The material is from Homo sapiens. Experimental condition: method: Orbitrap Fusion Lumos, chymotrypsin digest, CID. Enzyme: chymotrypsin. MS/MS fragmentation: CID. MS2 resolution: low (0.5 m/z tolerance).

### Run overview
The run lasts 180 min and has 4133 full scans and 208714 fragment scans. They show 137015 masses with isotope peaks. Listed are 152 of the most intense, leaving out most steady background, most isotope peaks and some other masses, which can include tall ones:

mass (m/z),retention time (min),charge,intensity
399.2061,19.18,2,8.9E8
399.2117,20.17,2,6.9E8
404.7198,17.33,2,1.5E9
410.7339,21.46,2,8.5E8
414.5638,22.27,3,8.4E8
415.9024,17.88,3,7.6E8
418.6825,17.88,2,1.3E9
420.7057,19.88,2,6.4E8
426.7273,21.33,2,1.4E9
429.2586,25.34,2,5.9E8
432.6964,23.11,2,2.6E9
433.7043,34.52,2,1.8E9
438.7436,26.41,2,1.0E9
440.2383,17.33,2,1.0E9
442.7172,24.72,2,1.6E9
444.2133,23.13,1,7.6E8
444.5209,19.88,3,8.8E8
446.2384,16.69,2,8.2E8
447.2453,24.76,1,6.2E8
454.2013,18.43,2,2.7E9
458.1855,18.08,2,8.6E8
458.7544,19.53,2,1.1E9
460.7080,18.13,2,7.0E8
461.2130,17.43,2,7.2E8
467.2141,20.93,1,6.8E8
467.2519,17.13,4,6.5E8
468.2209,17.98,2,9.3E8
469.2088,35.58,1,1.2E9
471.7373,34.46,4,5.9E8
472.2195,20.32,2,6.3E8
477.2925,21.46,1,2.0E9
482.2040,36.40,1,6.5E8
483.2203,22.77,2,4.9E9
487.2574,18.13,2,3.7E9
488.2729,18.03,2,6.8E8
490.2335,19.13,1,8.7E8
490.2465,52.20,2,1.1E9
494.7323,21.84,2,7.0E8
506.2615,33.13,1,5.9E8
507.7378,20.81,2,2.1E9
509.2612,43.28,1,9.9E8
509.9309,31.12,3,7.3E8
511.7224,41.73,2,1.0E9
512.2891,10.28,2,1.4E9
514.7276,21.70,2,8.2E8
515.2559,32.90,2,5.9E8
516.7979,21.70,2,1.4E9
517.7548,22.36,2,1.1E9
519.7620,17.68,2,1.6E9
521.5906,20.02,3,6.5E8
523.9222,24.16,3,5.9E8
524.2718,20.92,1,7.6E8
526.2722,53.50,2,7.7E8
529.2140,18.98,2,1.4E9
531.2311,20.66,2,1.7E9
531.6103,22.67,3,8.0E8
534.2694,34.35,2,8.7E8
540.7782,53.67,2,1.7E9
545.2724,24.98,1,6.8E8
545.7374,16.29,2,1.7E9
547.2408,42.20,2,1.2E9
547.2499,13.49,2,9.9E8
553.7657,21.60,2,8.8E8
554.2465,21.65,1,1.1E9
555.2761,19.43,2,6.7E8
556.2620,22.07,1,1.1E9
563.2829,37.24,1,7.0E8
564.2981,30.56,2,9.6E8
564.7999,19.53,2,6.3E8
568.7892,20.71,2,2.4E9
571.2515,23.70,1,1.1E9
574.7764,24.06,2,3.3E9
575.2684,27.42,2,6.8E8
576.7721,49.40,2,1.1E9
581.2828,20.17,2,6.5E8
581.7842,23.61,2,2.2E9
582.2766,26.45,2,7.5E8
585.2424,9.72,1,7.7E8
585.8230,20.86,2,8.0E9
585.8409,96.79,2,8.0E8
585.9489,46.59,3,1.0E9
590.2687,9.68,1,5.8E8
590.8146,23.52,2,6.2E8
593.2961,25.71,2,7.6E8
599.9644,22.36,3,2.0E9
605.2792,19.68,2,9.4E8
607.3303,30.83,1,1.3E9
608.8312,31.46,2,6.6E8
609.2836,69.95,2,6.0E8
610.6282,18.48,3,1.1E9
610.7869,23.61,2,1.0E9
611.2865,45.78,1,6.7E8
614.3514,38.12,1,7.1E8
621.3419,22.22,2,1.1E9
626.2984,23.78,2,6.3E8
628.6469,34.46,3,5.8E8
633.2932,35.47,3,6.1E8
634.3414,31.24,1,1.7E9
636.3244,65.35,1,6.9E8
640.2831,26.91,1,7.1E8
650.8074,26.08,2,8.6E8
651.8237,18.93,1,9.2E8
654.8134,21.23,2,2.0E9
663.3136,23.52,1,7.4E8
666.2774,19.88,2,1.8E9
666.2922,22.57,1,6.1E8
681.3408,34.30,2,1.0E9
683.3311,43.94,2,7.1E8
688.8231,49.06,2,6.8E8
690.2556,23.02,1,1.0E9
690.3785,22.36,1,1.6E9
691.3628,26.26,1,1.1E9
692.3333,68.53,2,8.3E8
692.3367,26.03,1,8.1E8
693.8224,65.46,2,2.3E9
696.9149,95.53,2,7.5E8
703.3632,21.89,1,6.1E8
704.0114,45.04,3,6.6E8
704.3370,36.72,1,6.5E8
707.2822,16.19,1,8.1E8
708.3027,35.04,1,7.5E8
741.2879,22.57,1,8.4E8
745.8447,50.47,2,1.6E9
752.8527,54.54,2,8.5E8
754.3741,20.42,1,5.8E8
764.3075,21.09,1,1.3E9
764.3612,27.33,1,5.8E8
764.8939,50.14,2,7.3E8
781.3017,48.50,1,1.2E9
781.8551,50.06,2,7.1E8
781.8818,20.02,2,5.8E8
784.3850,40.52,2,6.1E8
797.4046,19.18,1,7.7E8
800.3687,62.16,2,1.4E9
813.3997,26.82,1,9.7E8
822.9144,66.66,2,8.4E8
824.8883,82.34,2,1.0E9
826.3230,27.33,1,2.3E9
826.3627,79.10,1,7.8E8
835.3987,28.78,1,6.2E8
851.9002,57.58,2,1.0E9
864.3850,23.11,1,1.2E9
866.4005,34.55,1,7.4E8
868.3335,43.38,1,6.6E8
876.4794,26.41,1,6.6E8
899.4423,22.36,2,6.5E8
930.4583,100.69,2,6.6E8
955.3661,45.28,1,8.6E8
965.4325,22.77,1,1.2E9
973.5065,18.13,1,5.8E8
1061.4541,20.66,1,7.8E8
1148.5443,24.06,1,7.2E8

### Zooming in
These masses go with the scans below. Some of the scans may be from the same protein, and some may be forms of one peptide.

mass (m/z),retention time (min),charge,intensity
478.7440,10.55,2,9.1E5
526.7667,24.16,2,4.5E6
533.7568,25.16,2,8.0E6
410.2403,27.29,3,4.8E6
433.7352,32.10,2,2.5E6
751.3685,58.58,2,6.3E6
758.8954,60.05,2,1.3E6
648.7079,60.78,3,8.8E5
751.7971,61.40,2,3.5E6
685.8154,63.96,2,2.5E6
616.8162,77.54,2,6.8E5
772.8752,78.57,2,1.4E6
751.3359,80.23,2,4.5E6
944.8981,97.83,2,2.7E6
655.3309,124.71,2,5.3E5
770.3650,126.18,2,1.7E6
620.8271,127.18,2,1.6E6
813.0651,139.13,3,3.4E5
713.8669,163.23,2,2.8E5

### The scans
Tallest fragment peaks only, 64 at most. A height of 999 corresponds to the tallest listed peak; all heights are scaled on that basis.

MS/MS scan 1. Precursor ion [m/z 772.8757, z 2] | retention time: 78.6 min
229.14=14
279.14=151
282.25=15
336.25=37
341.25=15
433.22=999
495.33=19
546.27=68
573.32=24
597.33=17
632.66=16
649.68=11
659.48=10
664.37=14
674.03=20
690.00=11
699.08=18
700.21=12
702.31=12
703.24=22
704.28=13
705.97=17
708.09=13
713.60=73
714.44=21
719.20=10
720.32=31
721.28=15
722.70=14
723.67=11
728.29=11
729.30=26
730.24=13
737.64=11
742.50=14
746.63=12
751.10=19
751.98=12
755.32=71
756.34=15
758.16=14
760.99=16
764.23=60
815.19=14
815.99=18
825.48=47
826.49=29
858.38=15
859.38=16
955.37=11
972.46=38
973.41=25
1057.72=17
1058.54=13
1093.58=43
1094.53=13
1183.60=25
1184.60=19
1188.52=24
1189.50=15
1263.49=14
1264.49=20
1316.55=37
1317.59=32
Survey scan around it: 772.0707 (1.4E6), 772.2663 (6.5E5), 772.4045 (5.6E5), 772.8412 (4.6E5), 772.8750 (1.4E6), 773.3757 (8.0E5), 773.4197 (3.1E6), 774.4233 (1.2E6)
Candidate: C[Carbamidomethyl]SNPNFPEELKPL (highly likely)
Peak annotations: y7 at 825.48, y8 at 972.46, y10 at 1183.60, b5 at 573.32, b6 at 720.32, b10 at 1188.52, b11 at 1316.55, b6-NH3 at 703.24, b6-NH3 isotope at 704.28, b6 isotope at 721.28, y7 isotope at 826.49, y8 isotope at 973.41, y10 isotope at 1184.60, b10 isotope at 1189.50, b11 isotope at 1317.59

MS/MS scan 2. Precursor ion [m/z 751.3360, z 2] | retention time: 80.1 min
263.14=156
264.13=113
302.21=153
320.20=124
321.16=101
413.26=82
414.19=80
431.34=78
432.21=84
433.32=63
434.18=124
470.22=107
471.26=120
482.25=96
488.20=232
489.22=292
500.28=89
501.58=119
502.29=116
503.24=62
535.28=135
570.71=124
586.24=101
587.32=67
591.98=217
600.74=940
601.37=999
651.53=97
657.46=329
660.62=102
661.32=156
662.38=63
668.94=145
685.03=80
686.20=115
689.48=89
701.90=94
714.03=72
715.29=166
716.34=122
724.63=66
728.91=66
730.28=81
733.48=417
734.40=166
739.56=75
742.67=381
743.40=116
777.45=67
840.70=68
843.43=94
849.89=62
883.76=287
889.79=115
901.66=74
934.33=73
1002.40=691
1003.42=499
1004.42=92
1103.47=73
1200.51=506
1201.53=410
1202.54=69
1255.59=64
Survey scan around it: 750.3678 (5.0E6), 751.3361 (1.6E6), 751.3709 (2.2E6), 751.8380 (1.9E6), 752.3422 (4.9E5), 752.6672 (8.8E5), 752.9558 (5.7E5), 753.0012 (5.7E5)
Candidate: MGLPTPEDNLDHY (almost certain)
Peak annotations: y3 at 434.18, y5 at 661.32, y8 at 1002.40, y9 at 1103.47, y10 at 1200.51, y10++ at 600.74, y11++ at 657.46, b3 at 302.21, b5 at 500.28, b5-H2O at 482.25, prec-H2O++ at 742.67, y5 isotope at 662.38, y8 isotope at 1003.42, y10 isotope at 1201.53

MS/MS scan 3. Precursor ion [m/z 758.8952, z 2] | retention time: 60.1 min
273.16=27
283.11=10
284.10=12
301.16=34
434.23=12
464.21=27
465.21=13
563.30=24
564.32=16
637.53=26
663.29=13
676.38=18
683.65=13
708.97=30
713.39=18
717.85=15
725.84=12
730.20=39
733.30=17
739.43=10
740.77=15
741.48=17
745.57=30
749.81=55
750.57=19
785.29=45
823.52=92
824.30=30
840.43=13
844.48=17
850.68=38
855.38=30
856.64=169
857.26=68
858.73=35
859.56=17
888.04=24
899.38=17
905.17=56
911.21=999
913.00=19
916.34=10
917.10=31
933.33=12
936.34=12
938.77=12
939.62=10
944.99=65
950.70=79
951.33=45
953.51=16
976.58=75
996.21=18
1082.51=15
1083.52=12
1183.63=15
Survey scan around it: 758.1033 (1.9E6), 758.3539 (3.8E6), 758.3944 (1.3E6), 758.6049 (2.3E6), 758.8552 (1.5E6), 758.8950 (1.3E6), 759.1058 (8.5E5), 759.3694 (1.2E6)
Candidate: LEQQNQVLETKW as its M+1 isotope (highly likely)
Peak annotations: y4 at 563.30, y10++ at 637.53, b7-NH3 at 823.52

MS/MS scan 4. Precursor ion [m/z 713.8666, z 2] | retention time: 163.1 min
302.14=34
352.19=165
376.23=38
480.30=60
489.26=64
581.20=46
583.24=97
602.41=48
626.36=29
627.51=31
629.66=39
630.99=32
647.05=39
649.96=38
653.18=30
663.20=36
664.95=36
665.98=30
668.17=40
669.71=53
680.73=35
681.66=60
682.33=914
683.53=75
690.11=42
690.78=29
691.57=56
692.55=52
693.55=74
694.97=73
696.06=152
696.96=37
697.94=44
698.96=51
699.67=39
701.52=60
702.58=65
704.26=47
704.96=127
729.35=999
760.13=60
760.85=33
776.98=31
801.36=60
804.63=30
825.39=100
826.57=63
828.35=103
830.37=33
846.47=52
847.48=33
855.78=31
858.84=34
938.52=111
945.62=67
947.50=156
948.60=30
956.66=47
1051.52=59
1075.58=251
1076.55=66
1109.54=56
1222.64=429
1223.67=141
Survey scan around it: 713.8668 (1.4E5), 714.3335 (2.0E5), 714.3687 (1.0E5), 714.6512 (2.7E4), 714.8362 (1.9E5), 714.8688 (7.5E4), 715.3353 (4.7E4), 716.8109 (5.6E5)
Candidate: DFIILN[Deamidated]ETKFW (almost certain)
Peak annotations: y2 at 352.19, y3 at 480.30, y6 at 825.39, y7 at 938.52, y8 at 1051.52, y9++ at 583.24, b3 at 376.23, b4 at 489.26, b5 at 602.41, b7 at 846.47, b8 at 947.50, b9 at 1075.58, b10 at 1222.64, b7-H2O at 828.35, prec-H2O++ at 704.96, y6 isotope at 826.57, b7 isotope at 847.48, b8 isotope at 948.60, b9 isotope at 1076.55, b10 isotope at 1223.67

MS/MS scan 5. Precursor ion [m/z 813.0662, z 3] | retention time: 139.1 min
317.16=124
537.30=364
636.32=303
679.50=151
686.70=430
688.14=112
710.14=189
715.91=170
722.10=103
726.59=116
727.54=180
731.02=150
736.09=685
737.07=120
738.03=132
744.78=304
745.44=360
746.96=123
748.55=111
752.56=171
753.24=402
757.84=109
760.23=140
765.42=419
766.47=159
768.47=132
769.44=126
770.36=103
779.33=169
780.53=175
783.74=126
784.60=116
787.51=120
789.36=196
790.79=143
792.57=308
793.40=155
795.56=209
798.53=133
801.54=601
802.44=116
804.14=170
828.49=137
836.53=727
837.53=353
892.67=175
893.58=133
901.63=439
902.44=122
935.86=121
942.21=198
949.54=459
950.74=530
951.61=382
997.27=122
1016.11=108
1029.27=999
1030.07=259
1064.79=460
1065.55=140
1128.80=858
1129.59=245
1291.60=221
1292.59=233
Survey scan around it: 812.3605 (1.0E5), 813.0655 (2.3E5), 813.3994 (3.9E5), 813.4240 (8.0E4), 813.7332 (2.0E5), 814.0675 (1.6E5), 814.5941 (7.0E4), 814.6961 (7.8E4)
Candidate: SMDNNRNLDLDSIIAEVRAQY (almost certain)
Peak annotations: y4 at 537.30, y5 at 636.32, y6 at 765.42, y7 at 836.53, y8 at 949.54, y13++ at 746.96, b13++ at 744.78, b14++ at 801.54, b16++ at 901.63, b17++ at 950.74, b18++ at 1029.27, b18+++ at 686.70, b19++ at 1064.79, b20++ at 1128.80, y13-H2O++ at 738.03, b12-H2O++ at 679.50, b13-H2O++ at 736.09, b14-H2O++ at 792.57, b16-H2O++ at 892.67, b17-H2O++ at 942.21, y6 isotope at 766.47, y7 isotope at 837.53

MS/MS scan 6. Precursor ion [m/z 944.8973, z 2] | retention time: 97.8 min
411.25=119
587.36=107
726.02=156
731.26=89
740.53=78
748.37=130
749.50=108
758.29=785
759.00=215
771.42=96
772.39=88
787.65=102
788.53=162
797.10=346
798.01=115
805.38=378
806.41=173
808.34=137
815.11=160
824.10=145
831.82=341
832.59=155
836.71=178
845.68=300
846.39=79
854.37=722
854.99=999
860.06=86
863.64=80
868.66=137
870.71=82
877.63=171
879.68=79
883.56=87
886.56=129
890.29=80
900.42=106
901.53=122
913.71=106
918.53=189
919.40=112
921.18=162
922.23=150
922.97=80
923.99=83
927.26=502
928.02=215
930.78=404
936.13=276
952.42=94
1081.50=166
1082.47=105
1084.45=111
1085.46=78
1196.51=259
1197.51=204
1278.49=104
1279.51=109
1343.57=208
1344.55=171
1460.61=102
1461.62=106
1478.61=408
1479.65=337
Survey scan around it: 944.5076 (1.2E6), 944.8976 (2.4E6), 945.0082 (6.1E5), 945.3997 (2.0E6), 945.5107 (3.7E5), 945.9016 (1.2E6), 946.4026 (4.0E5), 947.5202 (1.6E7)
Candidate: LEN[Deamidated]STFDEFGHSINDY (highly likely)
Peak annotations: y3 at 411.25, y6 at 748.37, y7 at 805.38, y8 at 952.42, y9 at 1081.50, y10 at 1196.51, y11 at 1343.57, y14++ at 824.10, b7 at 808.34, b9 at 1084.45, b11 at 1278.49, b13 at 1478.61, b14++ at 797.10, b15++ at 854.37, b13-H2O at 1460.61, b13-NH3 at 1461.62, prec-H2O++ at 936.13, y7 isotope at 806.41, y9 isotope at 1082.47, b9 isotope at 1085.46, y10 isotope at 1197.51, y11 isotope at 1344.55, b13 isotope at 1479.65

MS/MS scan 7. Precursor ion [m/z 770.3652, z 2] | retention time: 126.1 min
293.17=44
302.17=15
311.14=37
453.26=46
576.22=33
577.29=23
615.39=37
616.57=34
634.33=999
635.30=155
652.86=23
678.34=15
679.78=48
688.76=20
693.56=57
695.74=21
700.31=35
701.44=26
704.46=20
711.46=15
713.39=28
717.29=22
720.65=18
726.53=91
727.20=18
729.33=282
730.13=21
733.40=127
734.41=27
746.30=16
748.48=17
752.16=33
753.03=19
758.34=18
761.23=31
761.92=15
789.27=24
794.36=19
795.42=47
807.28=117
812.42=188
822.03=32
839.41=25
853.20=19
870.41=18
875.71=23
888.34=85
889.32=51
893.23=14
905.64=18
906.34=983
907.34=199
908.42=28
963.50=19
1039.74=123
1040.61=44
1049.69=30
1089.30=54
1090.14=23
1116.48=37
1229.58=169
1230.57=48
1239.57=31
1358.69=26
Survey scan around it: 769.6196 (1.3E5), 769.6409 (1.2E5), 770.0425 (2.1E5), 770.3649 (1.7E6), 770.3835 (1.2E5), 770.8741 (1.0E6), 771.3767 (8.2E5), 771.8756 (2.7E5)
Candidate: AQFN[Deamidated]DTEVPLIEY (more likely than not); alternatively AQ[Deamidated]FNDTEVPLIEY (less likely)
The peaks do not settle the modification site.
Peak annotations (top candidate): y2 at 311.14, y5 at 634.33, y6 at 733.40, b7 at 807.28, b8 at 906.34, b10 at 1116.48, b11 at 1229.58, b12 at 1358.69, y2-H2O at 293.17, b7-H2O at 789.27, b8-H2O at 888.34, y5 isotope at 635.30, y6 isotope at 734.41, b8 isotope at 907.34, b11 isotope at 1230.57

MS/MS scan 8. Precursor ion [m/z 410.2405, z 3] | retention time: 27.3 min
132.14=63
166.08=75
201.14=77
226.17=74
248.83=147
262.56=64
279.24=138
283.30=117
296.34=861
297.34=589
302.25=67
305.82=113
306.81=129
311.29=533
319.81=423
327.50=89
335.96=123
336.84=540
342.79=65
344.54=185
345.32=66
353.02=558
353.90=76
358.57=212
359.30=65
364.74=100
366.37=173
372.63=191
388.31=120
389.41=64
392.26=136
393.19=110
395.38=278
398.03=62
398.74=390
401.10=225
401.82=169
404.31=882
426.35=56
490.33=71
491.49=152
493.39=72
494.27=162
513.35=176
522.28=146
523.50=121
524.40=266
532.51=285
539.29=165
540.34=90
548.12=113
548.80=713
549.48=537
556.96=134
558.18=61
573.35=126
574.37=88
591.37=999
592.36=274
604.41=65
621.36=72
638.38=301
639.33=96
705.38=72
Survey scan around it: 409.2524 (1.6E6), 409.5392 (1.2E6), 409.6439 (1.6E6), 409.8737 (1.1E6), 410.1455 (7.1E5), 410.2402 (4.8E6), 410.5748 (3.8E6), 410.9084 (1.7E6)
Candidate: PKAGAVNPTVKF (almost certain)
Peak annotations: y1 at 166.08, y4 at 494.27, y5 at 591.37, y5++ at 296.34, y6 at 705.38, y6++ at 353.02, b2 at 226.17, b6 at 524.40, b7 at 638.38, b7++ at 319.81, b11++ at 532.51, y5-H2O at 573.35, y10-H2O++ at 493.39, b3-H2O at 279.24, b7-NH3 at 621.36, b8-H2O++ at 359.30, prec-H2O+++ at 404.31, y5 isotope at 592.36, b7 isotope at 639.33

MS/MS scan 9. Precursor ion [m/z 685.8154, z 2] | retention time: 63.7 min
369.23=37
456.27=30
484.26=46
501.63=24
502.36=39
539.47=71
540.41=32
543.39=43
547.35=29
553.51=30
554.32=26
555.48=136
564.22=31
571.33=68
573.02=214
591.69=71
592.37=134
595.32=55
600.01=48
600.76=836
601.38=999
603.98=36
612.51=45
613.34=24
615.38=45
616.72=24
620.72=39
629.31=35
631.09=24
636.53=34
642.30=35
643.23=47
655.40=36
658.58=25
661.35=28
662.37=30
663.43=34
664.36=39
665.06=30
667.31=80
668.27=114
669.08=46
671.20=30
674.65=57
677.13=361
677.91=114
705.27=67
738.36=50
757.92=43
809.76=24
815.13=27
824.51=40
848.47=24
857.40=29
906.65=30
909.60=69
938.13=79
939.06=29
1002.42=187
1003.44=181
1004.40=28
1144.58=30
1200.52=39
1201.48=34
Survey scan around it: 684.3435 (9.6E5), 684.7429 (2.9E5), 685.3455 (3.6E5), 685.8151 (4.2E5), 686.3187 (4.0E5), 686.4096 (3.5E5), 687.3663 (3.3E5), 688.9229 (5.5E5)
Compared with scan 2, the neutral mass is about 131.04 Da lighter. Recurring here: scan 2's y5, y8, y10 and y10++. Shifted by that mass: that scan's b5 to 369.23 (b4 here).
Candidate: GLPTPEDNLDHY (more likely than not)
Peak annotations: y4 at 547.35, y5 at 661.35, y8 at 1002.42, y10 at 1200.52, y10++ at 600.76, b4 at 369.23, b6 at 595.32, b8 at 824.51, prec-H2O++ at 677.13, y10 isotope at 1201.48

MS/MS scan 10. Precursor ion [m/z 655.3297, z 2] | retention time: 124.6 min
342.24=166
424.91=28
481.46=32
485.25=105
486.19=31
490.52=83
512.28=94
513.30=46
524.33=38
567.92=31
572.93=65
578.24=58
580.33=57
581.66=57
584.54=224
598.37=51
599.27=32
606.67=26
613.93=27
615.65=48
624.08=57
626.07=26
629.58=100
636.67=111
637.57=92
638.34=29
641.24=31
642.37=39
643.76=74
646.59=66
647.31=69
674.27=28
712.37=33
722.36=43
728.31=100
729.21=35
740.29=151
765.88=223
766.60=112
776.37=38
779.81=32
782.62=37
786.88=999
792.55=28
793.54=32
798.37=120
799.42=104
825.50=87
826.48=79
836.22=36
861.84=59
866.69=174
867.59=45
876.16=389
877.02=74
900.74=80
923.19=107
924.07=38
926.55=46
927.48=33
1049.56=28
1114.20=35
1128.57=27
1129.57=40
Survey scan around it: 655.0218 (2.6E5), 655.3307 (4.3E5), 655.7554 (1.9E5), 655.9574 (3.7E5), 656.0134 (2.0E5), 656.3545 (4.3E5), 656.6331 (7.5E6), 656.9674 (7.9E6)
Candidate: EVIGIEALTSDY (highly likely)
Peak annotations: y4 at 485.25, y5 at 598.37, y7 at 798.37, b3 at 342.24, b5 at 512.28, b7 at 712.37, b8 at 825.50, b9 at 926.55, b11 at 1128.57, y5-H2O at 580.33, y4 isotope at 486.19, b9 isotope at 927.48

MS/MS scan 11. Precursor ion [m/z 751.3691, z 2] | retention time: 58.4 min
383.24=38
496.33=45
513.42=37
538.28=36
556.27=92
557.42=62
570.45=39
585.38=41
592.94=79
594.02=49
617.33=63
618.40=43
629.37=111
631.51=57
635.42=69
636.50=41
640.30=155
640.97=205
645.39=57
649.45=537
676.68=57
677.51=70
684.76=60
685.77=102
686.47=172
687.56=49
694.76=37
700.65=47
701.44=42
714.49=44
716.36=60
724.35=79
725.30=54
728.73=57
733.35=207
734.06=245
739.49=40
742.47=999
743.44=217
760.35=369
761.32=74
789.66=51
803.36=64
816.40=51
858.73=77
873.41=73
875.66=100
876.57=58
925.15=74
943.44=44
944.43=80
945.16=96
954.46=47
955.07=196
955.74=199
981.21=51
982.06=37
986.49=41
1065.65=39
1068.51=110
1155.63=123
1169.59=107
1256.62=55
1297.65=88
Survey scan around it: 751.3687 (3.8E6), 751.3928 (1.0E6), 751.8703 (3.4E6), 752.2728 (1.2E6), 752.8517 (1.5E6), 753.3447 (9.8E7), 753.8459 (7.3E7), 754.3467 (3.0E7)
Candidate: ITEERIPN[Deamidated]NTQW (more likely than not); alternatively ITEERIPNN[Deamidated]TQW (less likely)
The peaks do not settle the modification site.
Peak annotations (top candidate): y6 at 760.35, y7 at 873.41, b5 at 629.37, b8 at 954.46, b9 at 1068.51, b10 at 1169.59, b11 at 1297.65, b11++ at 649.45, b6-H2O at 724.35, y6 isotope at 761.32

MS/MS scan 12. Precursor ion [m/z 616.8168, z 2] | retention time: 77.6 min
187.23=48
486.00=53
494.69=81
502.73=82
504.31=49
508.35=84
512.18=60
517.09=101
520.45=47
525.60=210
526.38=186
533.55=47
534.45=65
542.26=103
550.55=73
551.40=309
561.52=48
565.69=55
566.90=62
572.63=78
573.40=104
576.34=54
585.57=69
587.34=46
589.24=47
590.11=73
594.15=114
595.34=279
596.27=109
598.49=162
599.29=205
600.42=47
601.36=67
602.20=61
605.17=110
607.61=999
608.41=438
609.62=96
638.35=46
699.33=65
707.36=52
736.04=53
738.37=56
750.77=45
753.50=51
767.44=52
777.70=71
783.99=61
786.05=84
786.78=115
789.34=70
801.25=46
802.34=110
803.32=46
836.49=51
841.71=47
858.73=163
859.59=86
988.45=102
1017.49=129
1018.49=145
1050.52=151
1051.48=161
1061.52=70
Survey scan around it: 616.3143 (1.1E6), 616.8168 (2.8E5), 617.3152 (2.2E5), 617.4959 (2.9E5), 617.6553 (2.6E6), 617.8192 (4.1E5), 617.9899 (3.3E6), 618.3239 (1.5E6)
Candidate: TLTDYLKNTY as its M+1 isotope (almost certain)
Peak annotations: y5 at 638.35, y8 at 1017.49, b5 at 594.15, b6 at 707.36, b9 at 1050.52, y4-NH3 at 508.35, b5-H2O at 576.34, a2 at 187.23, prec-H2O++ at 607.61

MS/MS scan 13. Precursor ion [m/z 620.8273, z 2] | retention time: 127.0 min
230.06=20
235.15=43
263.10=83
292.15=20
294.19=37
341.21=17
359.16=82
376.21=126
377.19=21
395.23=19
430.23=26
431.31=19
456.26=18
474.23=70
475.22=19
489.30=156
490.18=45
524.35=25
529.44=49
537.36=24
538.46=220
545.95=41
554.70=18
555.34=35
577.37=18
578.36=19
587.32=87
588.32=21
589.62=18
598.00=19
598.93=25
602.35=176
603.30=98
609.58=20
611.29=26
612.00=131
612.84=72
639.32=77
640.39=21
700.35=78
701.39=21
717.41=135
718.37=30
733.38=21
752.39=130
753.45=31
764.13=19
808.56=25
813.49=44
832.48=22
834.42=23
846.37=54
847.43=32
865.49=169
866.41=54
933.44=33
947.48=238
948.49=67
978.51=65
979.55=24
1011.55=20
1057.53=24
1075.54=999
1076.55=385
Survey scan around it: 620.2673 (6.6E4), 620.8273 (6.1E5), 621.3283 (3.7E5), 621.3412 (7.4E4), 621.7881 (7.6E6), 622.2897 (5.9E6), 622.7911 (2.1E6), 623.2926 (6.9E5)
Compared with scan 4, the neutral mass is about 186.08 Da lighter. The peaks in common include that scan's b3, b4, b5, b7, b8 and b9. Moved by the same mass: that scan's y3 to 294.19 (y2 here), y6 to 639.32 (y5 here), y7 to 752.39 (y6 here), y8 to 865.49 (y7 here).
Candidate: DFIILN[Deamidated]ETKF (almost certain)
Peak annotations: y2 at 294.19, y3 at 395.23, y4 at 524.35, y5 at 639.32, y6 at 752.39, y7 at 865.49, y8 at 978.51, b2 at 263.10, b3 at 376.21, b4 at 489.30, b5 at 602.35, b6 at 717.41, b7 at 846.37, b8 at 947.48, b9 at 1075.54, b9++ at 538.46, b3-NH3 at 359.16, b6-NH3 at 700.35, b9-H2O at 1057.53, a2 at 235.15, prec-H2O++ at 612.00, b4 isotope at 490.18, y5 isotope at 640.39, b6-NH3 isotope at 701.39, b6 isotope at 718.37, y6 isotope at 753.45, y7 isotope at 866.41, b8 isotope at 948.49, y8 isotope at 979.55, b9 isotope at 1076.55

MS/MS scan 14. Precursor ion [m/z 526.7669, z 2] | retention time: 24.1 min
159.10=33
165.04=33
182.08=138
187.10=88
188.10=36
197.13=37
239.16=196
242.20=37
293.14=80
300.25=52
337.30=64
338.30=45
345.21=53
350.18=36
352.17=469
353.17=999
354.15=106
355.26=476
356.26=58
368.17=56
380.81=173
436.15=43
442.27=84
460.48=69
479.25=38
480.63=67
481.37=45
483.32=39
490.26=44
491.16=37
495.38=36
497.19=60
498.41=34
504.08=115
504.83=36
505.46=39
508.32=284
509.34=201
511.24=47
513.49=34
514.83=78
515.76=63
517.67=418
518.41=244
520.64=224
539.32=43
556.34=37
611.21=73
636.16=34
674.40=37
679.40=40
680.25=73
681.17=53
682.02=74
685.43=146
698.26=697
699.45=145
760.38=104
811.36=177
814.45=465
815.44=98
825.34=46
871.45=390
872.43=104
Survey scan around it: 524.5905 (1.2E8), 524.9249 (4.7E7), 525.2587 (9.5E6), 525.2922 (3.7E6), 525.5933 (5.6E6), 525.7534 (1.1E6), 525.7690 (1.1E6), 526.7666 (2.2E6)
Candidate: KIISNEEGY (almost certain)
Peak annotations: y1 at 182.08, y2 at 239.16, y3 at 368.17, y4 at 497.19, y5 at 611.21, y6 at 698.26, y7 at 811.36, b2 at 242.20, b3 at 355.26, b4 at 442.27, b5 at 556.34, b6 at 685.43, b7 at 814.45, b8 at 871.45, y3-H2O at 350.18, y4-H2O at 479.25, y6-H2O at 680.25, b3-H2O at 337.30, b5-NH3 at 539.32, prec-H2O++ at 517.67, b3 isotope at 356.26, y6 isotope at 699.45, b7 isotope at 815.44, b8 isotope at 872.43

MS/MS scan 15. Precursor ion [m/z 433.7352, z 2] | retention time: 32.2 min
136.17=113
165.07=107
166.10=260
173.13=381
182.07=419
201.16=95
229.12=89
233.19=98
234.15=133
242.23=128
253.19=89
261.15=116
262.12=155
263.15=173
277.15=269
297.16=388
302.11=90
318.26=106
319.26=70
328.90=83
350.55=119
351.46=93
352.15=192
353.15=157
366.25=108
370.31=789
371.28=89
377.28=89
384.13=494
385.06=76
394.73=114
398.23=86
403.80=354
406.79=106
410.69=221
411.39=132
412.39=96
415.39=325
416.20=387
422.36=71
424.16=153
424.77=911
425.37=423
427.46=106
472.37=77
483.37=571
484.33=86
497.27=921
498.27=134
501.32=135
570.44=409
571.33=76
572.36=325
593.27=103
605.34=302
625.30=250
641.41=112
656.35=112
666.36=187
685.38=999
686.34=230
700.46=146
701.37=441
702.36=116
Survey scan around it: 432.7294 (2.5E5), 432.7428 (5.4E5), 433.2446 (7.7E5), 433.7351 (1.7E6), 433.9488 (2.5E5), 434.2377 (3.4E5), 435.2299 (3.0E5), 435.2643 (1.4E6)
Candidate: KIQLSDY (almost certain)
Peak annotations: y1 at 182.07, y2 at 297.16, y3 at 384.13, y4 at 497.27, y5 at 625.30, b2 at 242.23, b3 at 370.31, b4 at 483.37, b5 at 570.44, b6 at 685.38, prec-H2O++ at 424.77, imm(Y) at 136.17, b3 isotope at 371.28, y3 isotope at 385.06, b4 isotope at 484.33, y4 isotope at 498.27, b5 isotope at 571.33, b6 isotope at 686.34

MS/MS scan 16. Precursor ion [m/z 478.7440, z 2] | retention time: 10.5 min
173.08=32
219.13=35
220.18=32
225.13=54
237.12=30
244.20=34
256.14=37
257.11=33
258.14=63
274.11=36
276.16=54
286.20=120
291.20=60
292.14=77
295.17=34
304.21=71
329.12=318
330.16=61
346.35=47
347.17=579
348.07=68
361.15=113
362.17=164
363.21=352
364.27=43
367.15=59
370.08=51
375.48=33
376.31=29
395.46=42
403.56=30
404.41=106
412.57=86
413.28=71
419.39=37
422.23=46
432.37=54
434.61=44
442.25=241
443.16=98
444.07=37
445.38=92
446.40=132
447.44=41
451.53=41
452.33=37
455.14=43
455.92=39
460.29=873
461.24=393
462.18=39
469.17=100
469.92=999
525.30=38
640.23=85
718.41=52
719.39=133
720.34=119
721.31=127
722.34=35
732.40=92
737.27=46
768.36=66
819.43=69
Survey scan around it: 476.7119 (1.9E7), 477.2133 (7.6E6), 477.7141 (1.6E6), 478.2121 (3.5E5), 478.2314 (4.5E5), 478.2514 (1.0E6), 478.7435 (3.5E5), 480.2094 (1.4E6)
Candidate: HSSVNDKGL (highly likely)
Peak annotations: y4 at 432.37, y7 at 732.40, y8 at 819.43, b2 at 225.13, b5 at 525.30, b6 at 640.23, b7 at 768.36, prec-H2O++ at 469.92

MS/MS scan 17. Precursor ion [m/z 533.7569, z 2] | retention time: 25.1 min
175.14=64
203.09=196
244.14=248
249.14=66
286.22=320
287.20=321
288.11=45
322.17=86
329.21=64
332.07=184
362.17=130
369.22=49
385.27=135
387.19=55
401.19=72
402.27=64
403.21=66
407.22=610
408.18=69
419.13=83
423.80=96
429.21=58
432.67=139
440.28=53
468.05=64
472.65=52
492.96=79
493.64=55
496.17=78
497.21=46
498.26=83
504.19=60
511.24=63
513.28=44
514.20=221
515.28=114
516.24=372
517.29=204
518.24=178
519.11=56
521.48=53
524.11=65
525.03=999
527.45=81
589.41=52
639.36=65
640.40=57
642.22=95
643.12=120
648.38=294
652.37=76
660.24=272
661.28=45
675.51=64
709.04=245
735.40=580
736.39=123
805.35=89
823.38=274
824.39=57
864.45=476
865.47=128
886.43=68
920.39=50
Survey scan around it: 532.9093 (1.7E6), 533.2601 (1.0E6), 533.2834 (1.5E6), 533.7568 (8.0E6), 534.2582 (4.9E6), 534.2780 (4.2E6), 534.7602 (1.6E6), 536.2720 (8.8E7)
Candidate: SDESLQYPK (almost certain)
Peak annotations: y2 at 244.14, y3 at 407.22, y5 at 648.38, y6 at 735.40, y7 at 864.45, y7++ at 432.67, b2 at 203.09, b3 at 332.07, b4 at 419.13, b6 at 660.24, b7 at 823.38, b8 at 920.39, y7-H2O++ at 423.80, b4-H2O at 401.19, b5-H2O at 514.20, b6-H2O at 642.22, b7-H2O at 805.35, a2 at 175.14, a5 at 504.19, prec-H2O++ at 525.03, y3 isotope at 408.18, b6 isotope at 661.28, y6 isotope at 736.39, b7 isotope at 824.39, y7 isotope at 865.47

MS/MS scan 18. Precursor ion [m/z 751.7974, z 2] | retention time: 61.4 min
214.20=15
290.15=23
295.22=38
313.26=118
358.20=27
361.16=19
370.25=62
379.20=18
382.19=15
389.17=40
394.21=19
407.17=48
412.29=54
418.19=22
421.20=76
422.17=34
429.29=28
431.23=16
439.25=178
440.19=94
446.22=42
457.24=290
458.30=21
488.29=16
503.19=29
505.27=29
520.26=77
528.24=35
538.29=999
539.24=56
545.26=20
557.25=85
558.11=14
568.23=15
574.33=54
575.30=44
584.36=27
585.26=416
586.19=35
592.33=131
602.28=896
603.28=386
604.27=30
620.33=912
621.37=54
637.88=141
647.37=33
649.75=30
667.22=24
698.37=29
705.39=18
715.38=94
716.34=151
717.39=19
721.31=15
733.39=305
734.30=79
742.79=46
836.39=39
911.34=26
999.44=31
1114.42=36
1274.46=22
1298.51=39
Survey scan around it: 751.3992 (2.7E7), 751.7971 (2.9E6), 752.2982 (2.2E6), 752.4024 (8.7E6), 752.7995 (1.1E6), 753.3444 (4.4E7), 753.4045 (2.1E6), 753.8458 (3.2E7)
Candidate: DIC[Carbamidomethyl]DYDESSGRW (highly likely)
Peak annotations: y3 at 418.19, y4 at 505.27, y5 at 592.33, y7 at 836.39, y8 at 999.44, y10 at 1274.46, y10++ at 637.88, b3 at 389.17, b5 at 667.22, b7 at 911.34, b11 at 1298.51, y5-H2O at 574.33, prec-H2O++ at 742.79

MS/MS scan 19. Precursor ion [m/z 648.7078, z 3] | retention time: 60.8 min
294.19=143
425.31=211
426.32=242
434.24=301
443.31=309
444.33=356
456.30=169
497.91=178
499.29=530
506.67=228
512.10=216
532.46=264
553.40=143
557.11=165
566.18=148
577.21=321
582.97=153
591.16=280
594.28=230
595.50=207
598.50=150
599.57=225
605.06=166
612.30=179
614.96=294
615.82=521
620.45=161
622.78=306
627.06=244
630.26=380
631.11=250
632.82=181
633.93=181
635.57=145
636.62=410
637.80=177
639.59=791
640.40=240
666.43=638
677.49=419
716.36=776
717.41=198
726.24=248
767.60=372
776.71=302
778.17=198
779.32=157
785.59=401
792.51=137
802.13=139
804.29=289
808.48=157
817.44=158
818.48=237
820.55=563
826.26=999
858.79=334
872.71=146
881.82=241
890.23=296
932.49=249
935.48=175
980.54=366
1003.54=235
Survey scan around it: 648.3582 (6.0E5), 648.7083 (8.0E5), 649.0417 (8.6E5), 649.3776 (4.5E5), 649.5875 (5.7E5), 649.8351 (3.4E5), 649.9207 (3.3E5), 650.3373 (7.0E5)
Relative to scan 8, the neutral mass is about 715.40 Da heavier. Recurring here: scan 8's y5. Moved by the same mass, divided by the ion's charge: scan 8's b7++ to 677.49 (b13++ here), b11++ to 890.23 (b17++ here).
Candidate: TVRVPYPKAGAVNPTVKF (almost certain)
Peak annotations: y2 at 294.19, y5 at 591.16, y7 at 804.29, y9 at 932.49, y10 at 1003.54, y11++ at 566.18, y16++ at 872.71, b4 at 456.30, b5 at 553.40, b6 at 716.36, b9++ at 506.67, b12++ at 620.45, b13++ at 677.49, b15++ at 776.71, b16++ at 826.26, b17++ at 890.23, y12++ or y17+++ at 614.96, b6 isotope at 717.41

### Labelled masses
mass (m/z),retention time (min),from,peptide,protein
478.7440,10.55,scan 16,HSSVNDKGL,DPP4
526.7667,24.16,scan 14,KIISNEEGY,DPP4
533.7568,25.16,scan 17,SDESLQYPK,DPP4
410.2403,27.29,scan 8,PKAGAVNPTVKF,DPP4
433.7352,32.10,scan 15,KIQLSDY,DPP4
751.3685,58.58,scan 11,ITEERIPN[Deamidated]NTQW (site uncertain),DPP4
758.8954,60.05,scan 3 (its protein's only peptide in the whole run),LEQQNQVLETKW as its M+1 isotope,"KRT73 (or a close relative), a contaminant (rests on one peptide)"
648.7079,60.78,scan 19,TVRVPYPKAGAVNPTVKF,DPP4
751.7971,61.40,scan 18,DIC[Carbamidomethyl]DYDESSGRW,DPP4
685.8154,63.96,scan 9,GLPTPEDNLDHY (uncertain),"DPP4, if the peptide is right"
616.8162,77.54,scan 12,TLTDYLKNTY as its M+1 isotope,DPP4
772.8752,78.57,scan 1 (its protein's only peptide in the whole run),C[Carbamidomethyl]SNPNFPEELKPL,GUCA2A (rests on one peptide)
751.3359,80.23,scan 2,MGLPTPEDNLDHY,DPP4
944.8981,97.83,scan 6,LEN[Deamidated]STFDEFGHSINDY,DPP4
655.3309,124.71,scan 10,EVIGIEALTSDY,DPP4
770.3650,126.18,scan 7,AQFN[Deamidated]DTEVPLIEY (site uncertain),DPP4
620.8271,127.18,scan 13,DFIILN[Deamidated]ETKF,DPP4
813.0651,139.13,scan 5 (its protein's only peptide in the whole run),SMDNNRNLDLDSIIAEVRAQY,"KRT73 (or a close relative), a contaminant (rests on one peptide)"
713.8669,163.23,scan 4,DFIILN[Deamidated]ETKFW,DPP4

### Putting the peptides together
- Scans 2, 4, 6, 7, 8, 10, 11, 12, 13, 14, 15, 16, 17, 18 and 19: 15 peptides of Dipeptidyl peptidase 4 (DPP4, P27487). These scans cover residues 44-53, 90-105, 143-154, 226-238, 242-268, 326-337, 373-381, 403-414, 433-439, 483-491, 515-525 and 671-683 of its 766 residues. Scan 9 may belong here too.
- Scans 3 and 5: 2 peptides of Keratin, type II cytoskeletal 73 (KRT73, Q86Y46), a common contaminant. These scans cover residues 153-164 and 290-310 of its 540 residues. Each could also come from a close relative.